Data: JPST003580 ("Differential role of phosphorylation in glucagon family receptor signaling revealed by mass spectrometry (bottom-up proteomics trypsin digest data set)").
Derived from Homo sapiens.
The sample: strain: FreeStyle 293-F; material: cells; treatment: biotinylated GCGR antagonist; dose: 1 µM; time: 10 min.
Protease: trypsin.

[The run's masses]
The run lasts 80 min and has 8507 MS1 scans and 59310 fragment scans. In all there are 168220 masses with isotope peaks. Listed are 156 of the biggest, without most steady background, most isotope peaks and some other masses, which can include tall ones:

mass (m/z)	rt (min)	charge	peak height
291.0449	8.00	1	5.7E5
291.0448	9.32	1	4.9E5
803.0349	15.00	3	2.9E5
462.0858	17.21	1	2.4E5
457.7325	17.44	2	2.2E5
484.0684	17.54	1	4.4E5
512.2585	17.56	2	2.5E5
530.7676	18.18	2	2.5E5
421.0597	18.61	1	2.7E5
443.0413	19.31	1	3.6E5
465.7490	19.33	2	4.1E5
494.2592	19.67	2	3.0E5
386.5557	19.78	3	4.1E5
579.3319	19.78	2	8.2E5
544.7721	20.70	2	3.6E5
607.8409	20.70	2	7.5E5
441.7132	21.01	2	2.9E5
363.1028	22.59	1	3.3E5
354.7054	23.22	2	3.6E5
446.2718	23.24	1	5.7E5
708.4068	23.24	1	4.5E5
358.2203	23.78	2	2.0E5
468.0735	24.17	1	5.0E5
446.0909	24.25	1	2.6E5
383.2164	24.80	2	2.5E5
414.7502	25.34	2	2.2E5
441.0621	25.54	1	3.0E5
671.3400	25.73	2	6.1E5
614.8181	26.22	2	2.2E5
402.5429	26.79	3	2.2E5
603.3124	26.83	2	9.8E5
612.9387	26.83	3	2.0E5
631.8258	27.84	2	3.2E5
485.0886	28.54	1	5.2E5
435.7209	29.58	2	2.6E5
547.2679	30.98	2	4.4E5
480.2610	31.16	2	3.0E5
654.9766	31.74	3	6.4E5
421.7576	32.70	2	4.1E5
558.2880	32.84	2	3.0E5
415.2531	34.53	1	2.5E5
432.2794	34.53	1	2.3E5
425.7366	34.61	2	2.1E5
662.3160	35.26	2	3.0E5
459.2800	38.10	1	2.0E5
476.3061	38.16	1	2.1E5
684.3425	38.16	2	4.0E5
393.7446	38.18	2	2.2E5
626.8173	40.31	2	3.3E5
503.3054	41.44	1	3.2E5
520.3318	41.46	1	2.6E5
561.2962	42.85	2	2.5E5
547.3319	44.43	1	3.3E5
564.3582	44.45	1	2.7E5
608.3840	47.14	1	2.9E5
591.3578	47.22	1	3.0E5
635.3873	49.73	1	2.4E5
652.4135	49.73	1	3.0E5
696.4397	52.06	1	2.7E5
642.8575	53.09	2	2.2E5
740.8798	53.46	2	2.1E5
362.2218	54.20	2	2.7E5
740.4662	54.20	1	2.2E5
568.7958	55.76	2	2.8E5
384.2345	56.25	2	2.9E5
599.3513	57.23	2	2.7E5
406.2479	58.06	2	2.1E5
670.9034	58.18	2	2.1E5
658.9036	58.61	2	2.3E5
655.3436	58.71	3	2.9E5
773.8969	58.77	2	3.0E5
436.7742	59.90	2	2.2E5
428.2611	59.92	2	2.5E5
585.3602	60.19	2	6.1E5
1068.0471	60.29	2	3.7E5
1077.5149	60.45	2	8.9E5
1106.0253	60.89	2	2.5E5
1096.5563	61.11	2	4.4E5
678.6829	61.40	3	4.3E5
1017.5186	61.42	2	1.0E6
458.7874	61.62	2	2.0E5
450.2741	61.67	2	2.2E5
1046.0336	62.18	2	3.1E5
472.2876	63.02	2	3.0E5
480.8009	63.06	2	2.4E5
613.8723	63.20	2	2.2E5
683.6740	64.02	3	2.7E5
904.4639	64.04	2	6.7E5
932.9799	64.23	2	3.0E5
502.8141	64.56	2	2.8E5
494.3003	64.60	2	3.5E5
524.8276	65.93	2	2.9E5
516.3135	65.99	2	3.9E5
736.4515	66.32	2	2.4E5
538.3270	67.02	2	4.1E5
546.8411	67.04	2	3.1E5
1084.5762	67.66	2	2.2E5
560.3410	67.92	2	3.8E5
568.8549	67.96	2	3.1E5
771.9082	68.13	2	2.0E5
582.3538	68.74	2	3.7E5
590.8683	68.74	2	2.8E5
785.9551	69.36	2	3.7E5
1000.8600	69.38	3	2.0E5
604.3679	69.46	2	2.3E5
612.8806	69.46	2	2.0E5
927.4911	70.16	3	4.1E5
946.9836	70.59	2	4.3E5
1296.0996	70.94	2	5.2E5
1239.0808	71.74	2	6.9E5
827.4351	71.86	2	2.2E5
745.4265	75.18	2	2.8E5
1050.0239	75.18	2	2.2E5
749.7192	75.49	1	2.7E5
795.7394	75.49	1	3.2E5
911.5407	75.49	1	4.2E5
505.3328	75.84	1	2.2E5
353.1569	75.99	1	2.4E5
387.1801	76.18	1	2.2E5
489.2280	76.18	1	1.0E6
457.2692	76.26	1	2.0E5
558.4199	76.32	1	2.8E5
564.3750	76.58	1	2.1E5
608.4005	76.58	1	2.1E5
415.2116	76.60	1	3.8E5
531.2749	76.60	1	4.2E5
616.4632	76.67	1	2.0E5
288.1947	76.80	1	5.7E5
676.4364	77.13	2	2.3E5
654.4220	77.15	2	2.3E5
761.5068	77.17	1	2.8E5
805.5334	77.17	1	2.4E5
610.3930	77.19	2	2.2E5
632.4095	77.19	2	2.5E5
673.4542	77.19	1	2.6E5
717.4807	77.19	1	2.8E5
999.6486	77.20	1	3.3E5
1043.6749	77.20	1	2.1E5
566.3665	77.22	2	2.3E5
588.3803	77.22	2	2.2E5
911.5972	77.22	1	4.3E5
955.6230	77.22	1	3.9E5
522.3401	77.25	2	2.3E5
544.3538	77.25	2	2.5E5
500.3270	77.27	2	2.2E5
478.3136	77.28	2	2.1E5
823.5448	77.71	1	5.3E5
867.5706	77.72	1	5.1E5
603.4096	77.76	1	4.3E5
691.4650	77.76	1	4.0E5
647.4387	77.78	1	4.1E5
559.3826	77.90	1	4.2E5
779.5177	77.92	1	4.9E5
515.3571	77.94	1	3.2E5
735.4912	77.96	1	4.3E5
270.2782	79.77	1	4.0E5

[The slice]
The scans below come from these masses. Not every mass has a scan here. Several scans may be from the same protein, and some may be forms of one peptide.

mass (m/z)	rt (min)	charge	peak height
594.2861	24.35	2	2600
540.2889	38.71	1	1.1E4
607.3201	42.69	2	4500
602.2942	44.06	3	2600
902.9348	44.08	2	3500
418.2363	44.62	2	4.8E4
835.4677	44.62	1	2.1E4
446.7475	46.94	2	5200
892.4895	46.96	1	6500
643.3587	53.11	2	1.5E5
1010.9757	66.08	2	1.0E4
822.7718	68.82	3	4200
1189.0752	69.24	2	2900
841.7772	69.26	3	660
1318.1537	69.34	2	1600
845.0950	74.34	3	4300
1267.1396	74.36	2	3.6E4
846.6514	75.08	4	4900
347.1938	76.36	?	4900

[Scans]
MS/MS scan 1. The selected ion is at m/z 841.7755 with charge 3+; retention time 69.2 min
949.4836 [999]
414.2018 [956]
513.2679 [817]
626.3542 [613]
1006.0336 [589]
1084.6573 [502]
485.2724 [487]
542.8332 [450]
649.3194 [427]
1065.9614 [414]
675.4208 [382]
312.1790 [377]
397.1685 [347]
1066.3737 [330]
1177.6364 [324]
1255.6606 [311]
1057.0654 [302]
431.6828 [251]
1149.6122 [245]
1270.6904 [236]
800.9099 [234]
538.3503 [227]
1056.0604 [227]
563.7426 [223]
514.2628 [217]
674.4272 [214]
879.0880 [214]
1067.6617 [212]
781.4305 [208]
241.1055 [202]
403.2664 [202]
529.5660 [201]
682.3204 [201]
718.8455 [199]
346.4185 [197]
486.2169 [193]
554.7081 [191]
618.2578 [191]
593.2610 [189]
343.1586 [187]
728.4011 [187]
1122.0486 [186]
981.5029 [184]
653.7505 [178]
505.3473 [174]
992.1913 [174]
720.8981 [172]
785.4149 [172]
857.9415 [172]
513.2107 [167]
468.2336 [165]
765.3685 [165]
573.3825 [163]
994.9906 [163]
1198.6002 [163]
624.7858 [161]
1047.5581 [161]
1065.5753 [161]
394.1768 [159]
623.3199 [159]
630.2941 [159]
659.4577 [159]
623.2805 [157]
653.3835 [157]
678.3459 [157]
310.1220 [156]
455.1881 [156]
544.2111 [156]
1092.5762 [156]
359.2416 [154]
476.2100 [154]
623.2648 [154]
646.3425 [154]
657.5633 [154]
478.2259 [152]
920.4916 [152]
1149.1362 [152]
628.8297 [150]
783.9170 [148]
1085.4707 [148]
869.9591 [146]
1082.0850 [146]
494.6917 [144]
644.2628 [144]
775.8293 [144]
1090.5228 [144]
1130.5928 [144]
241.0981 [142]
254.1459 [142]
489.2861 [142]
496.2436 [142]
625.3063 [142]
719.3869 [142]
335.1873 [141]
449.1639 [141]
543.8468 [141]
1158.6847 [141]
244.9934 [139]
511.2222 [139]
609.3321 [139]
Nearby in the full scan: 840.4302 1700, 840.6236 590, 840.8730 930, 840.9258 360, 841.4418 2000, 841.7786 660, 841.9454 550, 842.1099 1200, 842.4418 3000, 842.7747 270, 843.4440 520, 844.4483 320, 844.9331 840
Annotation: [(949.4836, "y16^2+"), (414.2018, "b4"), (513.2679, "b5"), (626.3542, "b6"), (1006.0336, "y17^2+"), (485.2724, "a5"), (312.1790, "y2"), (1255.6606, "y10"), (538.3503, "y4"), (781.4305, "y6"), (343.1586, "b3"), (653.3835, "y5"), (1082.0850, "y19-18^2+")]
Likeliest peptide: [Carbamidomethyl]-LGDAVIWGTGQLFQAQQDLLHR (confidence 0.40)

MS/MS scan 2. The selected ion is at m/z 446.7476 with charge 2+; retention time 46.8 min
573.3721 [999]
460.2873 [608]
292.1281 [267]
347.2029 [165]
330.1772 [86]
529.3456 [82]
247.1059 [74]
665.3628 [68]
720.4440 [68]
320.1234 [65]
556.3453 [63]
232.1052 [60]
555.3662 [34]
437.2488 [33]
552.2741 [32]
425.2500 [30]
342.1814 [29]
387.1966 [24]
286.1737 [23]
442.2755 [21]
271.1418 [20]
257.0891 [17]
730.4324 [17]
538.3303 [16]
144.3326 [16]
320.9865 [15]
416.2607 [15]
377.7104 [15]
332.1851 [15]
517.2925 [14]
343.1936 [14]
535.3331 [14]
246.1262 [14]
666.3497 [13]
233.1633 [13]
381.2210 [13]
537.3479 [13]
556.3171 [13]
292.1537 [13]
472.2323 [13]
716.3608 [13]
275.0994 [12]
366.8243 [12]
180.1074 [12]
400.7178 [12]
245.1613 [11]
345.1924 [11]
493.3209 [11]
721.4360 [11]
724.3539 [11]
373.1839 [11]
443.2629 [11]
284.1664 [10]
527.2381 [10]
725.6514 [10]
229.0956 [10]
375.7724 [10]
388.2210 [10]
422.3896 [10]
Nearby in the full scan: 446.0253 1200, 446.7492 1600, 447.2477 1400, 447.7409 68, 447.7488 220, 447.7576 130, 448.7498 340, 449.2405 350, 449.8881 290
Annotation: [(573.3721, "y5"), (460.2873, "y4"), (292.1281, "a2"), (347.2029, "y3"), (330.1772, "y3-17"), (720.4440, "y6"), (320.1234, "b2"), (556.3453, "y5-17"), (555.3662, "y5-18"), (286.1737, "internal LTA"), (442.2755, "y4-18"), (443.2629, "y4-17")]
Likeliest peptide: [Carbamidomethyl]-DFLLTAR (confidence 0.85)

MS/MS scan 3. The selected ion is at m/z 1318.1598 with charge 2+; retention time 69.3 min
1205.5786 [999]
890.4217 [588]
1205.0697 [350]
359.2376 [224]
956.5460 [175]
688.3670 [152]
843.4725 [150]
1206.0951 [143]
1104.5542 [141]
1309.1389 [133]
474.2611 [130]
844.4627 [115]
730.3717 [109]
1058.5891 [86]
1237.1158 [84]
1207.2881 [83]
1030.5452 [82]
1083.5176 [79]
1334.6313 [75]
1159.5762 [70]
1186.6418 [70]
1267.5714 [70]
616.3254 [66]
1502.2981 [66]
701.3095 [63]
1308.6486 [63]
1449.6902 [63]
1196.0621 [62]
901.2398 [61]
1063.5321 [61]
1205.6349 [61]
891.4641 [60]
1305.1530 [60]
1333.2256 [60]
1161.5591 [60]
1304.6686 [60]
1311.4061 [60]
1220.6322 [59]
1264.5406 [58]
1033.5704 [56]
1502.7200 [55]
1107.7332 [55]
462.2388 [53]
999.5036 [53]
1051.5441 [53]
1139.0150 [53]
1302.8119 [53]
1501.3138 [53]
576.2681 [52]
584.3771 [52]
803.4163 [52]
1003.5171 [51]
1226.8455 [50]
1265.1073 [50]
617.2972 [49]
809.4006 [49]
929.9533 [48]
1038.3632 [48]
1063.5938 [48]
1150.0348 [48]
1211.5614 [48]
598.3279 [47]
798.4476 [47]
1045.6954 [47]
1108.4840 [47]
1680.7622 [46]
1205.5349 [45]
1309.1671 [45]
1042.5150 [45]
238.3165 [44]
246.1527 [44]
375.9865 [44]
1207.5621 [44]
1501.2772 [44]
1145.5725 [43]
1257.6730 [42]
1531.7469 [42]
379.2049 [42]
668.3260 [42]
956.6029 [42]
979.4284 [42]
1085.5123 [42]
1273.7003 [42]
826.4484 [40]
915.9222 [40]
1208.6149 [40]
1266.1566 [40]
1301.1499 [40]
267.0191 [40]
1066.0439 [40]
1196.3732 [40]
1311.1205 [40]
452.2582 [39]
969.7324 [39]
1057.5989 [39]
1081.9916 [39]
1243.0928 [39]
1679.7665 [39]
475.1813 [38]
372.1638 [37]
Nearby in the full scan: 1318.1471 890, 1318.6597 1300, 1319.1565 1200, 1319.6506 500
Annotation: [(1205.5786, "y11"), (890.4217, "y8"), (1205.0697, "y21^2+"), (359.2376, "y3"), (956.5460, "b8"), (688.3670, "y6"), (843.4725, "b7"), (1104.5542, "y10"), (1309.1389, "precursor-18^2+"), (474.2611, "y4"), (730.3717, "b6"), (1334.6313, "y12"), (1186.6418, "b10"), (616.3254, "b5"), (1449.6902, "y13"), (1196.0621, "y21-18^2+"), (1003.5171, "y9"), (617.2972, "internal PYENL"), (598.3279, "b5-18"), (1680.7622, "y15 isotope"), (246.1527, "y2"), (1531.7469, "b13"), (826.4484, "b7-17"), (1057.5989, "b9"), (1679.7665, "y15")]
Likeliest peptide: LLPYENLLTEDETTISDDVDIAR (confidence 0.99)

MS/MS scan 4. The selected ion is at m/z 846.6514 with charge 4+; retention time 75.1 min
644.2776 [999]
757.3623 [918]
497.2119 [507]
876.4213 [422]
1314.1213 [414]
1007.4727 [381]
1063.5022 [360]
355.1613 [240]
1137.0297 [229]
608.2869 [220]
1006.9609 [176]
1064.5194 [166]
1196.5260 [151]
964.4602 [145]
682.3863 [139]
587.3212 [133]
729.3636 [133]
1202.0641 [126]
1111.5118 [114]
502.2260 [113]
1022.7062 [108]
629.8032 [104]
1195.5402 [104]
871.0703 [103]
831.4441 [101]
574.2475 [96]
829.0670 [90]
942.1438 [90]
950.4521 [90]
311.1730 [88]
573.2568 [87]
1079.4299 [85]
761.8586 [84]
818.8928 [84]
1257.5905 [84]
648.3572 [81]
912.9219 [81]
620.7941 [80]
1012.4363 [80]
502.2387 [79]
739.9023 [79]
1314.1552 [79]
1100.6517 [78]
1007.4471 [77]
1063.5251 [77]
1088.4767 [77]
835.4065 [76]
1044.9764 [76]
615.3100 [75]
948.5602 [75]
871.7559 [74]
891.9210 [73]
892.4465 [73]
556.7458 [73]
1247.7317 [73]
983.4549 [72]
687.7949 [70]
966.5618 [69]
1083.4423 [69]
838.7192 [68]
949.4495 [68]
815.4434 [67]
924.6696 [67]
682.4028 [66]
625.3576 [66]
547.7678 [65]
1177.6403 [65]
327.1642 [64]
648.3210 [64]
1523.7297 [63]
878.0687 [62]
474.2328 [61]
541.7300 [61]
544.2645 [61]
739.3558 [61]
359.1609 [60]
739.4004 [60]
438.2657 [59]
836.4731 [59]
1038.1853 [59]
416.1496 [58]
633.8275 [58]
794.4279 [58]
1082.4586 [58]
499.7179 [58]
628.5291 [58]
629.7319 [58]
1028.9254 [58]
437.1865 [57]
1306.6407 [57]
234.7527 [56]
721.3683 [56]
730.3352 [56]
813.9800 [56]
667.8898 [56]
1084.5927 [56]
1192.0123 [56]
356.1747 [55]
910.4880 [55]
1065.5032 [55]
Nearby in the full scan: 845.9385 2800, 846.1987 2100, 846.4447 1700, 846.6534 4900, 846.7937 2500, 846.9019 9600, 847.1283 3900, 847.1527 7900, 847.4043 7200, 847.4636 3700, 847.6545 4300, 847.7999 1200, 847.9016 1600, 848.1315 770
Annotation: [(644.2776, "b6"), (757.3623, "b7"), (497.2119, "b5"), (876.4213, "y21^3+"), (1314.1213, "y21^2+"), (1063.5022, "y17^2+"), (355.1613, "internal PEQ"), (1137.0297, "y18^2+"), (1006.9609, "y16^2+"), (729.3636, "a7"), (1111.5118, "b10"), (502.2260, "internal PEQF"), (629.8032, "b11^2+"), (1195.5402, "y9"), (761.8586, "y12^2+"), (620.7941, "b11-18^2+"), (615.3100, "internal PEQFL"), (891.9210, "y14^2+"), (983.4549, "b9"), (949.4495, "y15^2+"), (541.7300, "y8^2+"), (739.3558, "b7-18"), (1082.4586, "y8"), (730.3352, "internal PEQFLD")]
Likeliest peptide: HGSTNFIPEQFLDDFIDLVIWGHEHEC[Carbamidomethyl]K (confidence 0.90)

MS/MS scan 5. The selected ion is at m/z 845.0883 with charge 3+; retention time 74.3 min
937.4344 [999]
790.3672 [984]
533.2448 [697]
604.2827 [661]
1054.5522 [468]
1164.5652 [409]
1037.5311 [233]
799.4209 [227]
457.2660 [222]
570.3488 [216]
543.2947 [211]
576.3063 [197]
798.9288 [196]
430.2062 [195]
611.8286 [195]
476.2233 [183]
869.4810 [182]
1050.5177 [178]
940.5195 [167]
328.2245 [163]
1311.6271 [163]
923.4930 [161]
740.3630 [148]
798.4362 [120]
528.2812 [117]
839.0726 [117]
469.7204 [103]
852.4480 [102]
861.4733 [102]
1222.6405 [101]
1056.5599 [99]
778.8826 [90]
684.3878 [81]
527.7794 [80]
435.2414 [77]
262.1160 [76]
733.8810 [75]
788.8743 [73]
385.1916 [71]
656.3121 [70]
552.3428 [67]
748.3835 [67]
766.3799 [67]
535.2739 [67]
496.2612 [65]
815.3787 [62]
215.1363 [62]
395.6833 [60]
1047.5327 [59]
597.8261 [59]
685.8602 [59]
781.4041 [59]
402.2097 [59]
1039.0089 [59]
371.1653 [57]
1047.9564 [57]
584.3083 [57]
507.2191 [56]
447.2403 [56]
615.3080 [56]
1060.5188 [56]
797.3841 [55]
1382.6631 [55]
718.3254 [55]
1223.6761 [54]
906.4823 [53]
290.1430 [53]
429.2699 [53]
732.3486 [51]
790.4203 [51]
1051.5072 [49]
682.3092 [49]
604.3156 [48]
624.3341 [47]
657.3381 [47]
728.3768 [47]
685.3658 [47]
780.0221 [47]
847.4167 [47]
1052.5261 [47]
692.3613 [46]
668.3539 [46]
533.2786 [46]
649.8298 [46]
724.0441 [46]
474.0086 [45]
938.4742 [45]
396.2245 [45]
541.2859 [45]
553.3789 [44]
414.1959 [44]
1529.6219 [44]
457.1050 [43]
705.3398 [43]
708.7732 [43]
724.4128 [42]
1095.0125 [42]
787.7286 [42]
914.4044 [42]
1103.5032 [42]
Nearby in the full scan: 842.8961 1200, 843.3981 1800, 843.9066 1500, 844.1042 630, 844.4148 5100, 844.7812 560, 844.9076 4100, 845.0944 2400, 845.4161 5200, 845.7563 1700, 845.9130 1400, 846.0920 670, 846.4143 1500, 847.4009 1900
Annotation: [(937.4344, "y7"), (790.3672, "y6"), (533.2448, "y4"), (604.2827, "y5"), (1054.5522, "b10"), (1164.5652, "y9"), (1037.5311, "b10-17"), (457.2660, "b4"), (570.3488, "b5"), (543.2947, "internal PAFNL"), (430.2062, "internal NPAF"), (476.2233, "y3"), (869.4810, "b8"), (1050.5177, "y8"), (940.5195, "b9"), (328.2245, "b3"), (1311.6271, "y10"), (923.4930, "b9-17"), (740.3630, "y12^2+"), (798.4362, "b7"), (839.0726, "precursor-18^3+"), (852.4480, "b8-17"), (1222.6405, "b12"), (684.3878, "b6"), (788.8743, "y13-17^2+"), (656.3121, "y10^2+"), (552.3428, "b5-18"), (215.1363, "b2"), (395.6833, "y6^2+"), (781.4041, "b7-17"), (1039.0089, "y18^2+"), (371.1653, "internal NNAA"), (447.2403, "internal LFW"), (797.3841, "y13^2+"), (1382.6631, "y11"), (290.1430, "y2"), (429.2699, "a4"), (1095.0125, "y19-17^2+")]
Likeliest peptide: TLLELNNAANPAFNLFWAGWDR (confidence 0.99)

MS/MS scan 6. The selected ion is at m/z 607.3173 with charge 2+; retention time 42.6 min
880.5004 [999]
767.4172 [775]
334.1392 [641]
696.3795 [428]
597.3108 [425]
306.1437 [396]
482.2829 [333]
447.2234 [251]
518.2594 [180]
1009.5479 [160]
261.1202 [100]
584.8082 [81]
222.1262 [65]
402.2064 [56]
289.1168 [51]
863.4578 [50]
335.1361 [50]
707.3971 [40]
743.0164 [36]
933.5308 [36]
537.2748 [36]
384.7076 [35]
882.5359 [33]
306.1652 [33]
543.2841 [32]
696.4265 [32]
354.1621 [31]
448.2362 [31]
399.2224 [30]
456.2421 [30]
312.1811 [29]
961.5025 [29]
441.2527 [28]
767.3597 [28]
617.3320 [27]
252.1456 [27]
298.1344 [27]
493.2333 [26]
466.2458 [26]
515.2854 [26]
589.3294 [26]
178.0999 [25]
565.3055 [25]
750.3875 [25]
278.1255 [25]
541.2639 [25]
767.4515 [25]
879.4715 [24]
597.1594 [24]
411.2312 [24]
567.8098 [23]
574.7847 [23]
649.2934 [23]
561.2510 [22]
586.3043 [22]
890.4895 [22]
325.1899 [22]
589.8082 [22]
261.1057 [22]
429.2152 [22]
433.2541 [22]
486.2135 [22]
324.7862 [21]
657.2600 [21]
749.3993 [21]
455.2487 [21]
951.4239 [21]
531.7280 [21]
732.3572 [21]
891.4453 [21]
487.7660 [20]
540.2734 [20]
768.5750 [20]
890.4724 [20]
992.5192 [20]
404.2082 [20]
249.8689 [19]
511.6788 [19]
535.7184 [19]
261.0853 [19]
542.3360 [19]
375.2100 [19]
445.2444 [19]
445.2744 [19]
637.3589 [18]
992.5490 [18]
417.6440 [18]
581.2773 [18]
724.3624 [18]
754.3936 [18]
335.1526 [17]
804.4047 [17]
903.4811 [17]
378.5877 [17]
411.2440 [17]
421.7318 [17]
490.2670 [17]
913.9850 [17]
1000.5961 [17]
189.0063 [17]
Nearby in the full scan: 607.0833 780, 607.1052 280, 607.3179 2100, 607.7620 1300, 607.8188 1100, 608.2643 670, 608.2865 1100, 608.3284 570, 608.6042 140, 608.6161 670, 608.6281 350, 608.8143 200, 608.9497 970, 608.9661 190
Annotation: [(880.5004, "y8"), (767.4172, "y7"), (334.1392, "b2"), (696.3795, "y6"), (597.3108, "y5"), (306.1437, "a2"), (482.2829, "y4"), (447.2234, "b3"), (518.2594, "b4"), (1009.5479, "y9"), (399.2224, "internal LAVD"), (312.1811, "y2"), (617.3320, "b5"), (750.3875, "y7-17"), (429.2152, "b3-18"), (749.3993, "y7-18"), (732.3572, "b6"), (992.5192, "y9-17"), (375.2100, "y7-18^2+"), (411.2440, "y3"), (490.2670, "a4")]
Likeliest peptide: [Carbamidomethyl]-FELAVDAVHR (confidence 0.80)

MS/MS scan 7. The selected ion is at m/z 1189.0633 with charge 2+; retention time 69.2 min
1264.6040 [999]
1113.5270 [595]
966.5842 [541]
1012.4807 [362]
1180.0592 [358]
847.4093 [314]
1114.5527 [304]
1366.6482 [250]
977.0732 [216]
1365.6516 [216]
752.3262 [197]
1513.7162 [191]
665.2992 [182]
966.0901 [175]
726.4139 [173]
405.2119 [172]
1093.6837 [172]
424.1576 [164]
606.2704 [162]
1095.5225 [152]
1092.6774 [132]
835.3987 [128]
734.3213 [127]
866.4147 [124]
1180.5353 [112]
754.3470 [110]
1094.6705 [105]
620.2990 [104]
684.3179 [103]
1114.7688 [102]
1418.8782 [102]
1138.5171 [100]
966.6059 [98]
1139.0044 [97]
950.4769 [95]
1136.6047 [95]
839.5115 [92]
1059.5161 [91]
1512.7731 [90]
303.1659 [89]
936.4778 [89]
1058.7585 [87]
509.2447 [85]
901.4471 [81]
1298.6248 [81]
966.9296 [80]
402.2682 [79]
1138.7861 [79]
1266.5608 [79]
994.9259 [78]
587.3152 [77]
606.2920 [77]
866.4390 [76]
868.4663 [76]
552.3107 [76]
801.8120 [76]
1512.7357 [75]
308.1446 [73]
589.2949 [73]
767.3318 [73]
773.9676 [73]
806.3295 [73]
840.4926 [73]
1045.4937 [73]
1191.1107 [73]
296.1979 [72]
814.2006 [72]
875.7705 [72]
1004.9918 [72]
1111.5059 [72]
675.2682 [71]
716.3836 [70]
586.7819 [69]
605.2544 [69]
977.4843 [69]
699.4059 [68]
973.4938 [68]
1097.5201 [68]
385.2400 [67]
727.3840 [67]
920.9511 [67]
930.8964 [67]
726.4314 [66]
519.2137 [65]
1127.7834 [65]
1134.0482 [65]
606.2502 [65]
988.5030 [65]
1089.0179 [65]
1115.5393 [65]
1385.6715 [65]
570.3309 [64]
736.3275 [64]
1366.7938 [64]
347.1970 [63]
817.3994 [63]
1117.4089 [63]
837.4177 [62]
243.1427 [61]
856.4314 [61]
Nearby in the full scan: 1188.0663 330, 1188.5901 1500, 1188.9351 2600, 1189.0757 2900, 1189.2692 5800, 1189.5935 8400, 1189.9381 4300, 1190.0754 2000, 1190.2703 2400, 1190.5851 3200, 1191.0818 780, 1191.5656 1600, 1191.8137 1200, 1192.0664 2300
Annotation: [(1264.6040, "y11"), (1113.5270, "b9"), (1012.4807, "b8"), (1180.0592, "precursor-18^2+"), (847.4093, "b7-18"), (1366.6482, "y12 isotope"), (1365.6516, "y12"), (752.3262, "b6"), (665.2992, "b5"), (405.2119, "internal YLQ"), (424.1576, "b3"), (1095.5225, "b9-18"), (835.3987, "y7"), (734.3213, "b6-18"), (1180.5353, "precursor-17^2+"), (620.2990, "y5"), (1512.7357, "y13"), (977.4843, "y17^2+"), (920.9511, "y16^2+"), (1115.5393, "y19-18^2+"), (817.3994, "y7-18")]
Likeliest peptide: EMYLQSLFTPGQFTNEALC[Carbamidomethyl]K (confidence 0.90)

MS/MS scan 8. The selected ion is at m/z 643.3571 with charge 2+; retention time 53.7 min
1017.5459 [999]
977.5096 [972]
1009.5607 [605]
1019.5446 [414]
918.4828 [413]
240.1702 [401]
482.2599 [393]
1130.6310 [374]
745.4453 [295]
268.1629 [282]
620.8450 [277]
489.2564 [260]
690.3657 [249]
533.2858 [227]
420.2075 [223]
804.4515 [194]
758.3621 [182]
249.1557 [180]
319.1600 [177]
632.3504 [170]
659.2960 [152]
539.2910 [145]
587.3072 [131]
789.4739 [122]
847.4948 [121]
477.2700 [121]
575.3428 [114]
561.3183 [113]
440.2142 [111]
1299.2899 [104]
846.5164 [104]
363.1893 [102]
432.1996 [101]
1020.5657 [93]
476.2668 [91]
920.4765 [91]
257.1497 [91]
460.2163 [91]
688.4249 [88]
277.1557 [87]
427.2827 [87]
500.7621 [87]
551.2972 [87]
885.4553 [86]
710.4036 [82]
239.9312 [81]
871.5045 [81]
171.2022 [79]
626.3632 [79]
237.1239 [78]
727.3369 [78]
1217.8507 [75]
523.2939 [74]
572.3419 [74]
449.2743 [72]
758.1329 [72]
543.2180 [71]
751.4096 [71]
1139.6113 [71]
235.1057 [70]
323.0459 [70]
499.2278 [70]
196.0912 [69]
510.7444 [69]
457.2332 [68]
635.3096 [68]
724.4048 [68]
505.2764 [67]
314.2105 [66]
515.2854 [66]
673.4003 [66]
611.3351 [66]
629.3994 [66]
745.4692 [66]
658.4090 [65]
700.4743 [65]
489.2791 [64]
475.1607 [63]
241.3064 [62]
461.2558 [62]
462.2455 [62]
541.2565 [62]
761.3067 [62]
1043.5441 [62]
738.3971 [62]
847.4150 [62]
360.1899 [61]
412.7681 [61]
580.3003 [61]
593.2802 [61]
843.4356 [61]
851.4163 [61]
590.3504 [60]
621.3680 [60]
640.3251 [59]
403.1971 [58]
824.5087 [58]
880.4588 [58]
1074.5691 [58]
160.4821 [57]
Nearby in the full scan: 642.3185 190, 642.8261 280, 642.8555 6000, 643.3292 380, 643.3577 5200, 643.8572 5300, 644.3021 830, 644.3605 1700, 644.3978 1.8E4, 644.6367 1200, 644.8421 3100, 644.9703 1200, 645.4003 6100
Annotation: [(1009.5607, "y8"), (745.4453, "y6"), (533.2858, "y4"), (420.2075, "y3"), (249.1557, "a2"), (319.1600, "y2"), (632.3504, "y5"), (440.2142, "b3"), (277.1557, "b2"), (1139.6113, "b9"), (505.2764, "y8^2+"), (515.2854, "y4-18"), (541.2565, "b4")]
Likeliest peptide: YLYTLVITD[Carbamidomethyl]K (confidence 0.85)

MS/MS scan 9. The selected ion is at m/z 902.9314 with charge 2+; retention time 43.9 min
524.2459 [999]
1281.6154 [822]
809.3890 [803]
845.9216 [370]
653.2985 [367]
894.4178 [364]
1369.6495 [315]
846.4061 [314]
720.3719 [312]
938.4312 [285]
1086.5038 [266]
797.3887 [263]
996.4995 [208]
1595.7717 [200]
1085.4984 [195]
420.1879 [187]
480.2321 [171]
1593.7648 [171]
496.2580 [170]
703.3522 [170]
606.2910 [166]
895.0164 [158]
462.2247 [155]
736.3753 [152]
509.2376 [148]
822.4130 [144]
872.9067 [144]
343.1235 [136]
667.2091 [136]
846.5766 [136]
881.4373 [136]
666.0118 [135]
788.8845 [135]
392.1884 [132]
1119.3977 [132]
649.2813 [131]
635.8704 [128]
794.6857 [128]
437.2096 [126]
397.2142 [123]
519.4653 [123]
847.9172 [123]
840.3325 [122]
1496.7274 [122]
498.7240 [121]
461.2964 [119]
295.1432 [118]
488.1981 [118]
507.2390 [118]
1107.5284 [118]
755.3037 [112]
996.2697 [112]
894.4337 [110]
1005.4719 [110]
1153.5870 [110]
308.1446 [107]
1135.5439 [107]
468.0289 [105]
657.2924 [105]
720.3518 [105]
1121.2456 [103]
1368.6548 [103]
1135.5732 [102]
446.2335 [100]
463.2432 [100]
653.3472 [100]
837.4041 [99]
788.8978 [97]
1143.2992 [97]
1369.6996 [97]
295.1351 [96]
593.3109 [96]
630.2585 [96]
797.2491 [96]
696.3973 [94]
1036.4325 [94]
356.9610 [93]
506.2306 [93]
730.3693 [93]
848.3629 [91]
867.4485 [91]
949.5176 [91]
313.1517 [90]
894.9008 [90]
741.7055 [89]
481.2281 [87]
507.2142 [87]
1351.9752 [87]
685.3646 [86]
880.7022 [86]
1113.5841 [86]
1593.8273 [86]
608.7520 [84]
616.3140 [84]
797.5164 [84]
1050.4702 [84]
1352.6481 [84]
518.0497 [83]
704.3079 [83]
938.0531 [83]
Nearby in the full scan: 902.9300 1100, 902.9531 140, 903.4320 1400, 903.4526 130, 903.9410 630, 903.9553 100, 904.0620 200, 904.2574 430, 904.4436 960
Annotation: [(524.2459, "b5"), (1281.6154, "y11"), (809.3890, "y7"), (845.9216, "y15^2+"), (653.2985, "y5"), (894.4178, "precursor-17^2+"), (720.3719, "b7"), (938.4312, "y8"), (797.3887, "y14^2+"), (1085.4984, "y9"), (420.1879, "b4-17"), (1593.7648, "y14"), (703.3522, "b7-17"), (788.8845, "y14-17^2+"), (437.2096, "b4"), (1496.7274, "y13"), (1135.5439, "b11-17"), (1368.6548, "y12"), (837.4041, "y15-17^2+"), (506.2306, "b5-18"), (867.4485, "b8"), (313.1517, "internal PQS"), (507.2142, "b5-17")]
Likeliest peptide: [Carbamidomethyl]-GPPQSPVFEGVYNNSR (confidence 0.85)

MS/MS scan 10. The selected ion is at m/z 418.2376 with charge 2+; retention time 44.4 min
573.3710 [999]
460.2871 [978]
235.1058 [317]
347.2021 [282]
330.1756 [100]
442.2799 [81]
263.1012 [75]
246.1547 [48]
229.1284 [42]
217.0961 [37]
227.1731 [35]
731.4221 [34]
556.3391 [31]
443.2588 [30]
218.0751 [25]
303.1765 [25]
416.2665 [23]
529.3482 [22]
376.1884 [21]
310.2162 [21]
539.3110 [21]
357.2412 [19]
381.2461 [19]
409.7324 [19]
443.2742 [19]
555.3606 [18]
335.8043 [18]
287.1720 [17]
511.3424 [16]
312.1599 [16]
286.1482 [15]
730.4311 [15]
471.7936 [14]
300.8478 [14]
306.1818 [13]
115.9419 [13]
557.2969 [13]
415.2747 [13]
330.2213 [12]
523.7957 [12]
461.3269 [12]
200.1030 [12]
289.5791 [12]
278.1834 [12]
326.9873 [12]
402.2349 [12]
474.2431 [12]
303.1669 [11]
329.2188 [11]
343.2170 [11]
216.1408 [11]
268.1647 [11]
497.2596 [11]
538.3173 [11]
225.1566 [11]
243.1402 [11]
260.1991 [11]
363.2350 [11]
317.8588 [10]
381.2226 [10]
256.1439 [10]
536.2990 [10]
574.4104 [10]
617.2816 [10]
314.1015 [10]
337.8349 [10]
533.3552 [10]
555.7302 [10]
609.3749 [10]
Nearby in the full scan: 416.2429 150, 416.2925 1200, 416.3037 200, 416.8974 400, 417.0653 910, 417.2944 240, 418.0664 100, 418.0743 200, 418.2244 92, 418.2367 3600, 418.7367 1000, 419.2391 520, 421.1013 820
Compared with scan 2, this peptide measures about 57.02 Da lighter. The peaks in common include scan 2's y3, y4 and y5. Moved by the same mass: scan 2's b2 to 263.1012.
Annotation: [(573.3710, "y5"), (460.2871, "y4"), (235.1058, "a2"), (347.2021, "y3"), (330.1756, "y3-17"), (442.2799, "y4-18"), (263.1012, "b2"), (246.1547, "y2"), (229.1284, "y2-17"), (227.1731, "internal LL"), (556.3391, "y5-17"), (443.2588, "y4-17"), (376.1884, "b3"), (555.3606, "y5-18"), (278.1834, "y5-18^2+")]
Likeliest peptide: DFLLTAR (confidence 0.98)

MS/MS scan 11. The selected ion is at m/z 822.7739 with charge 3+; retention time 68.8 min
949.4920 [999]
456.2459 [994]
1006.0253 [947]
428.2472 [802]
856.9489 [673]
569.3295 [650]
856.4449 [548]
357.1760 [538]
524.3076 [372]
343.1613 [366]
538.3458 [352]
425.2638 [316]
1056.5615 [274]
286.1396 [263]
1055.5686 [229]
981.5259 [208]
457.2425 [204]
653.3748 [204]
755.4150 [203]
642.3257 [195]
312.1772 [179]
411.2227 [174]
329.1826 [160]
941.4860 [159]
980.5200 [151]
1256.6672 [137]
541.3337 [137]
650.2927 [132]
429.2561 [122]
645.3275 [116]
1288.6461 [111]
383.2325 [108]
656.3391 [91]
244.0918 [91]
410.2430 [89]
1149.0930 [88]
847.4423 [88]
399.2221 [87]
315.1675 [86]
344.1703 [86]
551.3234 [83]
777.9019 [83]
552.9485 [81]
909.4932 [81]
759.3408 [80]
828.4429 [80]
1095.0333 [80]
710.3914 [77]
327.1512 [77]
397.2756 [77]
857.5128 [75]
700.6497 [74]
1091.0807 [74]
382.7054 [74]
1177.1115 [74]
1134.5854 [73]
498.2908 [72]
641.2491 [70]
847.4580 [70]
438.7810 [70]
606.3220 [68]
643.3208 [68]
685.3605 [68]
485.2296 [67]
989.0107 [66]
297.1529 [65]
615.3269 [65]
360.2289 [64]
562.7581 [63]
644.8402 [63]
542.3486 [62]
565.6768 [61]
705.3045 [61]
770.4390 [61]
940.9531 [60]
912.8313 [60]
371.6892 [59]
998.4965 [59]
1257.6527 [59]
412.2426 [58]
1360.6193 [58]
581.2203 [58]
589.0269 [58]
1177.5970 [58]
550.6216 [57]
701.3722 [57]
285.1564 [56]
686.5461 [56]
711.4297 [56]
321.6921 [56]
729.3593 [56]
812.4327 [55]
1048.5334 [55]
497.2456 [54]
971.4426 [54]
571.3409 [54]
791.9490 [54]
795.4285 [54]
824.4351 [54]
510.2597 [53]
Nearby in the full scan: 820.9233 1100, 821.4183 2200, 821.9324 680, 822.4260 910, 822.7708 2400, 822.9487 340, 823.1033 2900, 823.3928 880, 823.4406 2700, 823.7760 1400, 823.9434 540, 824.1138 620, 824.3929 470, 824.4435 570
Annotation: [(949.4920, "y16^2+"), (456.2459, "b5"), (1006.0253, "y17^2+"), (428.2472, "a5"), (856.9489, "y15^2+ isotope"), (569.3295, "b6"), (856.4449, "y15^2+"), (357.1760, "b4"), (343.1613, "internal GDAV"), (538.3458, "y4"), (425.2638, "y3"), (286.1396, "b3"), (1055.5686, "y18^2+"), (653.3748, "y5"), (755.4150, "b7"), (312.1772, "y2"), (329.1826, "a4"), (980.5200, "y8"), (541.3337, "a6"), (244.0918, "internal QD"), (847.4423, "y15-18^2+"), (399.2221, "internal DAVI"), (551.3234, "b6-18"), (909.4932, "y7"), (1091.0807, "y19^2+"), (382.7054, "y6-17^2+"), (1177.1115, "y21^2+"), (812.4327, "b8")]
Likeliest peptide: LGDAVIWGTGQLFQAQQDLLHR (confidence 0.99)

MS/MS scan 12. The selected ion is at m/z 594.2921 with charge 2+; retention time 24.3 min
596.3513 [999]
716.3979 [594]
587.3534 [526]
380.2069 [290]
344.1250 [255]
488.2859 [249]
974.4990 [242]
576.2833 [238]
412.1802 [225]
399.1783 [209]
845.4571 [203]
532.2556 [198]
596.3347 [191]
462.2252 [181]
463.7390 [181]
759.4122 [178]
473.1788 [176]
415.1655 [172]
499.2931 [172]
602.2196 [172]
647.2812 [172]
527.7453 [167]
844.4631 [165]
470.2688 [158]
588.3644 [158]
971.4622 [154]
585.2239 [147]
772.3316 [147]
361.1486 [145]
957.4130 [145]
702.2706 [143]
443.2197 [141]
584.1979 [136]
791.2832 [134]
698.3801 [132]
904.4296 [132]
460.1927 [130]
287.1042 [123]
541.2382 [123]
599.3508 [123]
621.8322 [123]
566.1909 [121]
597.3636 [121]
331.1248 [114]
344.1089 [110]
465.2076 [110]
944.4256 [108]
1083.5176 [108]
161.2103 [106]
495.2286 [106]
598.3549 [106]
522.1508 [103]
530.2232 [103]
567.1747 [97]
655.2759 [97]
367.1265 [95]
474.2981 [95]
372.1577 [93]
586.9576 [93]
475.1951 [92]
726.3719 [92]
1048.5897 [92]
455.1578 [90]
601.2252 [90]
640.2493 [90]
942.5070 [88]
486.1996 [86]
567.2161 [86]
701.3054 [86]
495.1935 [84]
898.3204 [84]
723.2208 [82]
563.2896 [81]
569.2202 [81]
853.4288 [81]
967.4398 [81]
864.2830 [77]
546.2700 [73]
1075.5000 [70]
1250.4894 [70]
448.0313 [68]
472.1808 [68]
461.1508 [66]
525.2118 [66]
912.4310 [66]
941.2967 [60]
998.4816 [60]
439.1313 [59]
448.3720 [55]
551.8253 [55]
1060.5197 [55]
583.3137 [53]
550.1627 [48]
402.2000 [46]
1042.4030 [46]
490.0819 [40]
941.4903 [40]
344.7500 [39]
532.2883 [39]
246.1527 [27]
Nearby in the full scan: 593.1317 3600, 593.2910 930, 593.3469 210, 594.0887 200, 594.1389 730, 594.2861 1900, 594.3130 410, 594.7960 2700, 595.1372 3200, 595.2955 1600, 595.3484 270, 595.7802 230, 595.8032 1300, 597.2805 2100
Annotation: [(716.3979, "y6"), (587.3534, "y5"), (344.1250, "b4"), (488.2859, "y4"), (844.4631, "y7"), (470.2688, "y4-18"), (584.1979, "b6-17"), (698.3801, "y6-18"), (455.1578, "b5-17"), (601.2252, "b6"), (472.1808, "b5")]
Likeliest peptide: DGGNQEVEIAR (confidence 0.90)

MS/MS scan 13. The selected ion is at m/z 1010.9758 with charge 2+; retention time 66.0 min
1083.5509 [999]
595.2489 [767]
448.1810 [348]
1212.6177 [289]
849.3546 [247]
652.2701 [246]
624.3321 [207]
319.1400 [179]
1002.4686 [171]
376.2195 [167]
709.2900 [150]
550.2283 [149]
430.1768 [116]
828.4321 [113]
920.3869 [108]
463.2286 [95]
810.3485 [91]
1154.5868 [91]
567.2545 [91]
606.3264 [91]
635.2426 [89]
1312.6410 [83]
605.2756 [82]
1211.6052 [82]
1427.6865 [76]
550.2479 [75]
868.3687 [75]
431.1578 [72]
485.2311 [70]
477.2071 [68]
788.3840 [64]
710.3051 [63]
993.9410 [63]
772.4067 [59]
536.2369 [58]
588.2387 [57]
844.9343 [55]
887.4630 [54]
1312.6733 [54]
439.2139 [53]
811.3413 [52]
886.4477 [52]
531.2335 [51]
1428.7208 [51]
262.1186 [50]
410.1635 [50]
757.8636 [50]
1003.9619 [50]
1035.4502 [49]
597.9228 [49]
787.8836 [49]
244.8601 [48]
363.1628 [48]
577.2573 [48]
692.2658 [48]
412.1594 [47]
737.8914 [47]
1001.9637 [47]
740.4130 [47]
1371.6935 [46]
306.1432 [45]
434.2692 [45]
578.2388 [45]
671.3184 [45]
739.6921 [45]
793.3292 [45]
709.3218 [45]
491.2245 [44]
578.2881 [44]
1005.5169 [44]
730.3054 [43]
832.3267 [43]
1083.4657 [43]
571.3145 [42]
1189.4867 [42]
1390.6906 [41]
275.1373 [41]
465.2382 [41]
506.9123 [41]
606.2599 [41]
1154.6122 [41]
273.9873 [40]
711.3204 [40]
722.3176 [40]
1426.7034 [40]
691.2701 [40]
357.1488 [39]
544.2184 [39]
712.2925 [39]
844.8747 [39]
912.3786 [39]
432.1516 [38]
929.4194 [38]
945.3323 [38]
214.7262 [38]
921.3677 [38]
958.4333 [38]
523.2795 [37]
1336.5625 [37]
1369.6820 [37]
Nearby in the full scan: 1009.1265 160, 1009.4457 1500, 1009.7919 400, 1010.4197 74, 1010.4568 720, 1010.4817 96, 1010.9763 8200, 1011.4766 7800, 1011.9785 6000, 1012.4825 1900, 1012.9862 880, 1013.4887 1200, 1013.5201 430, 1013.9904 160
Annotation: [(1083.5509, "y11"), (595.2489, "b5"), (448.1810, "b4"), (849.3546, "b9-18"), (652.2701, "b6"), (624.3321, "y6"), (319.1400, "internal GFN"), (1002.4686, "precursor-17^2+"), (376.2195, "y4"), (709.2900, "b7"), (430.1768, "b4-18"), (828.4321, "y8"), (920.3869, "b10-18"), (810.3485, "b8"), (1154.5868, "y12"), (567.2545, "a5"), (606.3264, "y6-18"), (635.2426, "b6-17"), (1312.6410, "y14"), (1211.6052, "y13"), (431.1578, "b4-17"), (485.2311, "y10-17^2+"), (262.1186, "internal FN"), (1035.4502, "b11"), (363.1628, "internal FGGT"), (692.2658, "b7-17"), (1001.9637, "precursor-18^2+"), (306.1432, "a3"), (793.3292, "b8-17"), (1426.7034, "y16"), (691.2701, "b7-18"), (921.3677, "b10-17"), (523.2795, "y5"), (1369.6820, "y15")]
Likeliest peptide: [Acetyl]-SGFNFGGTGAPTGGFTFGTAK (confidence 0.99)

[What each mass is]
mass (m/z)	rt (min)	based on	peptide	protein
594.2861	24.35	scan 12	DGGNQEVEIAR	PRKAR2A
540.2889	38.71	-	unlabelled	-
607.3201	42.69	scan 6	[Carbamidomethyl]-FELAVDAVHR (uncertain)	ATXN2L, if the peptide is right
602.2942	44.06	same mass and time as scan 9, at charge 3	[Carbamidomethyl]-GPPQSPVFEGVYNNSR	ATXN2L
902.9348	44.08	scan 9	[Carbamidomethyl]-GPPQSPVFEGVYNNSR	ATXN2L
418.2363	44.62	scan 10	DFLLTAR	RPL38
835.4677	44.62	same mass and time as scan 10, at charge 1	DFLLTAR	RPL38
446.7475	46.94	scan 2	[Carbamidomethyl]-DFLLTAR	RPL38
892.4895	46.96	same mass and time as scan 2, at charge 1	[Carbamidomethyl]-DFLLTAR	RPL38
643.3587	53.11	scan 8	YLYTLVITD[Carbamidomethyl]K	RPL38
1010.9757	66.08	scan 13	[Acetyl]-SGFNFGGTGAPTGGFTFGTAK	NUP62
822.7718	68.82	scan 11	LGDAVIWGTGQLFQAQQDLLHR	NUP160
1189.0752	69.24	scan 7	EMYLQSLFTPGQFTNEALC[Carbamidomethyl]K	NUP160
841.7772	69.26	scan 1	[Carbamidomethyl]-LGDAVIWGTGQLFQAQQDLLHR (only a guess)	NUP160, if the peptide is right
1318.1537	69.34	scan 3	LLPYENLLTEDETTISDDVDIAR	NUP160
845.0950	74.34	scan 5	TLLELNNAANPAFNLFWAGWDR	Protease 1 (P15636) of Achromobacter lyticus, a contaminant
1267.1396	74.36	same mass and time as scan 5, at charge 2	TLLELNNAANPAFNLFWAGWDR	Protease 1 (P15636) of Achromobacter lyticus, a contaminant
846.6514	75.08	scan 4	HGSTNFIPEQFLDDFIDLVIWGHEHEC[Carbamidomethyl]K	MRE11
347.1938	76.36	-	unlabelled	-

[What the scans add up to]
- Scans 2, 8 and 10: 2 peptides of Large ribosomal subunit protein eL38 (RPL38, P63173). These scans cover residues 10-16 and 41-50 of its 70 residues.
- Scans 3, 7 and 11: 3 peptides of Nuclear pore complex protein Nup160 (NUP160, Q12769). These scans cover residues 455-474, 579-601 and 744-765 of its 1436 residues. Scan 1 may belong here too.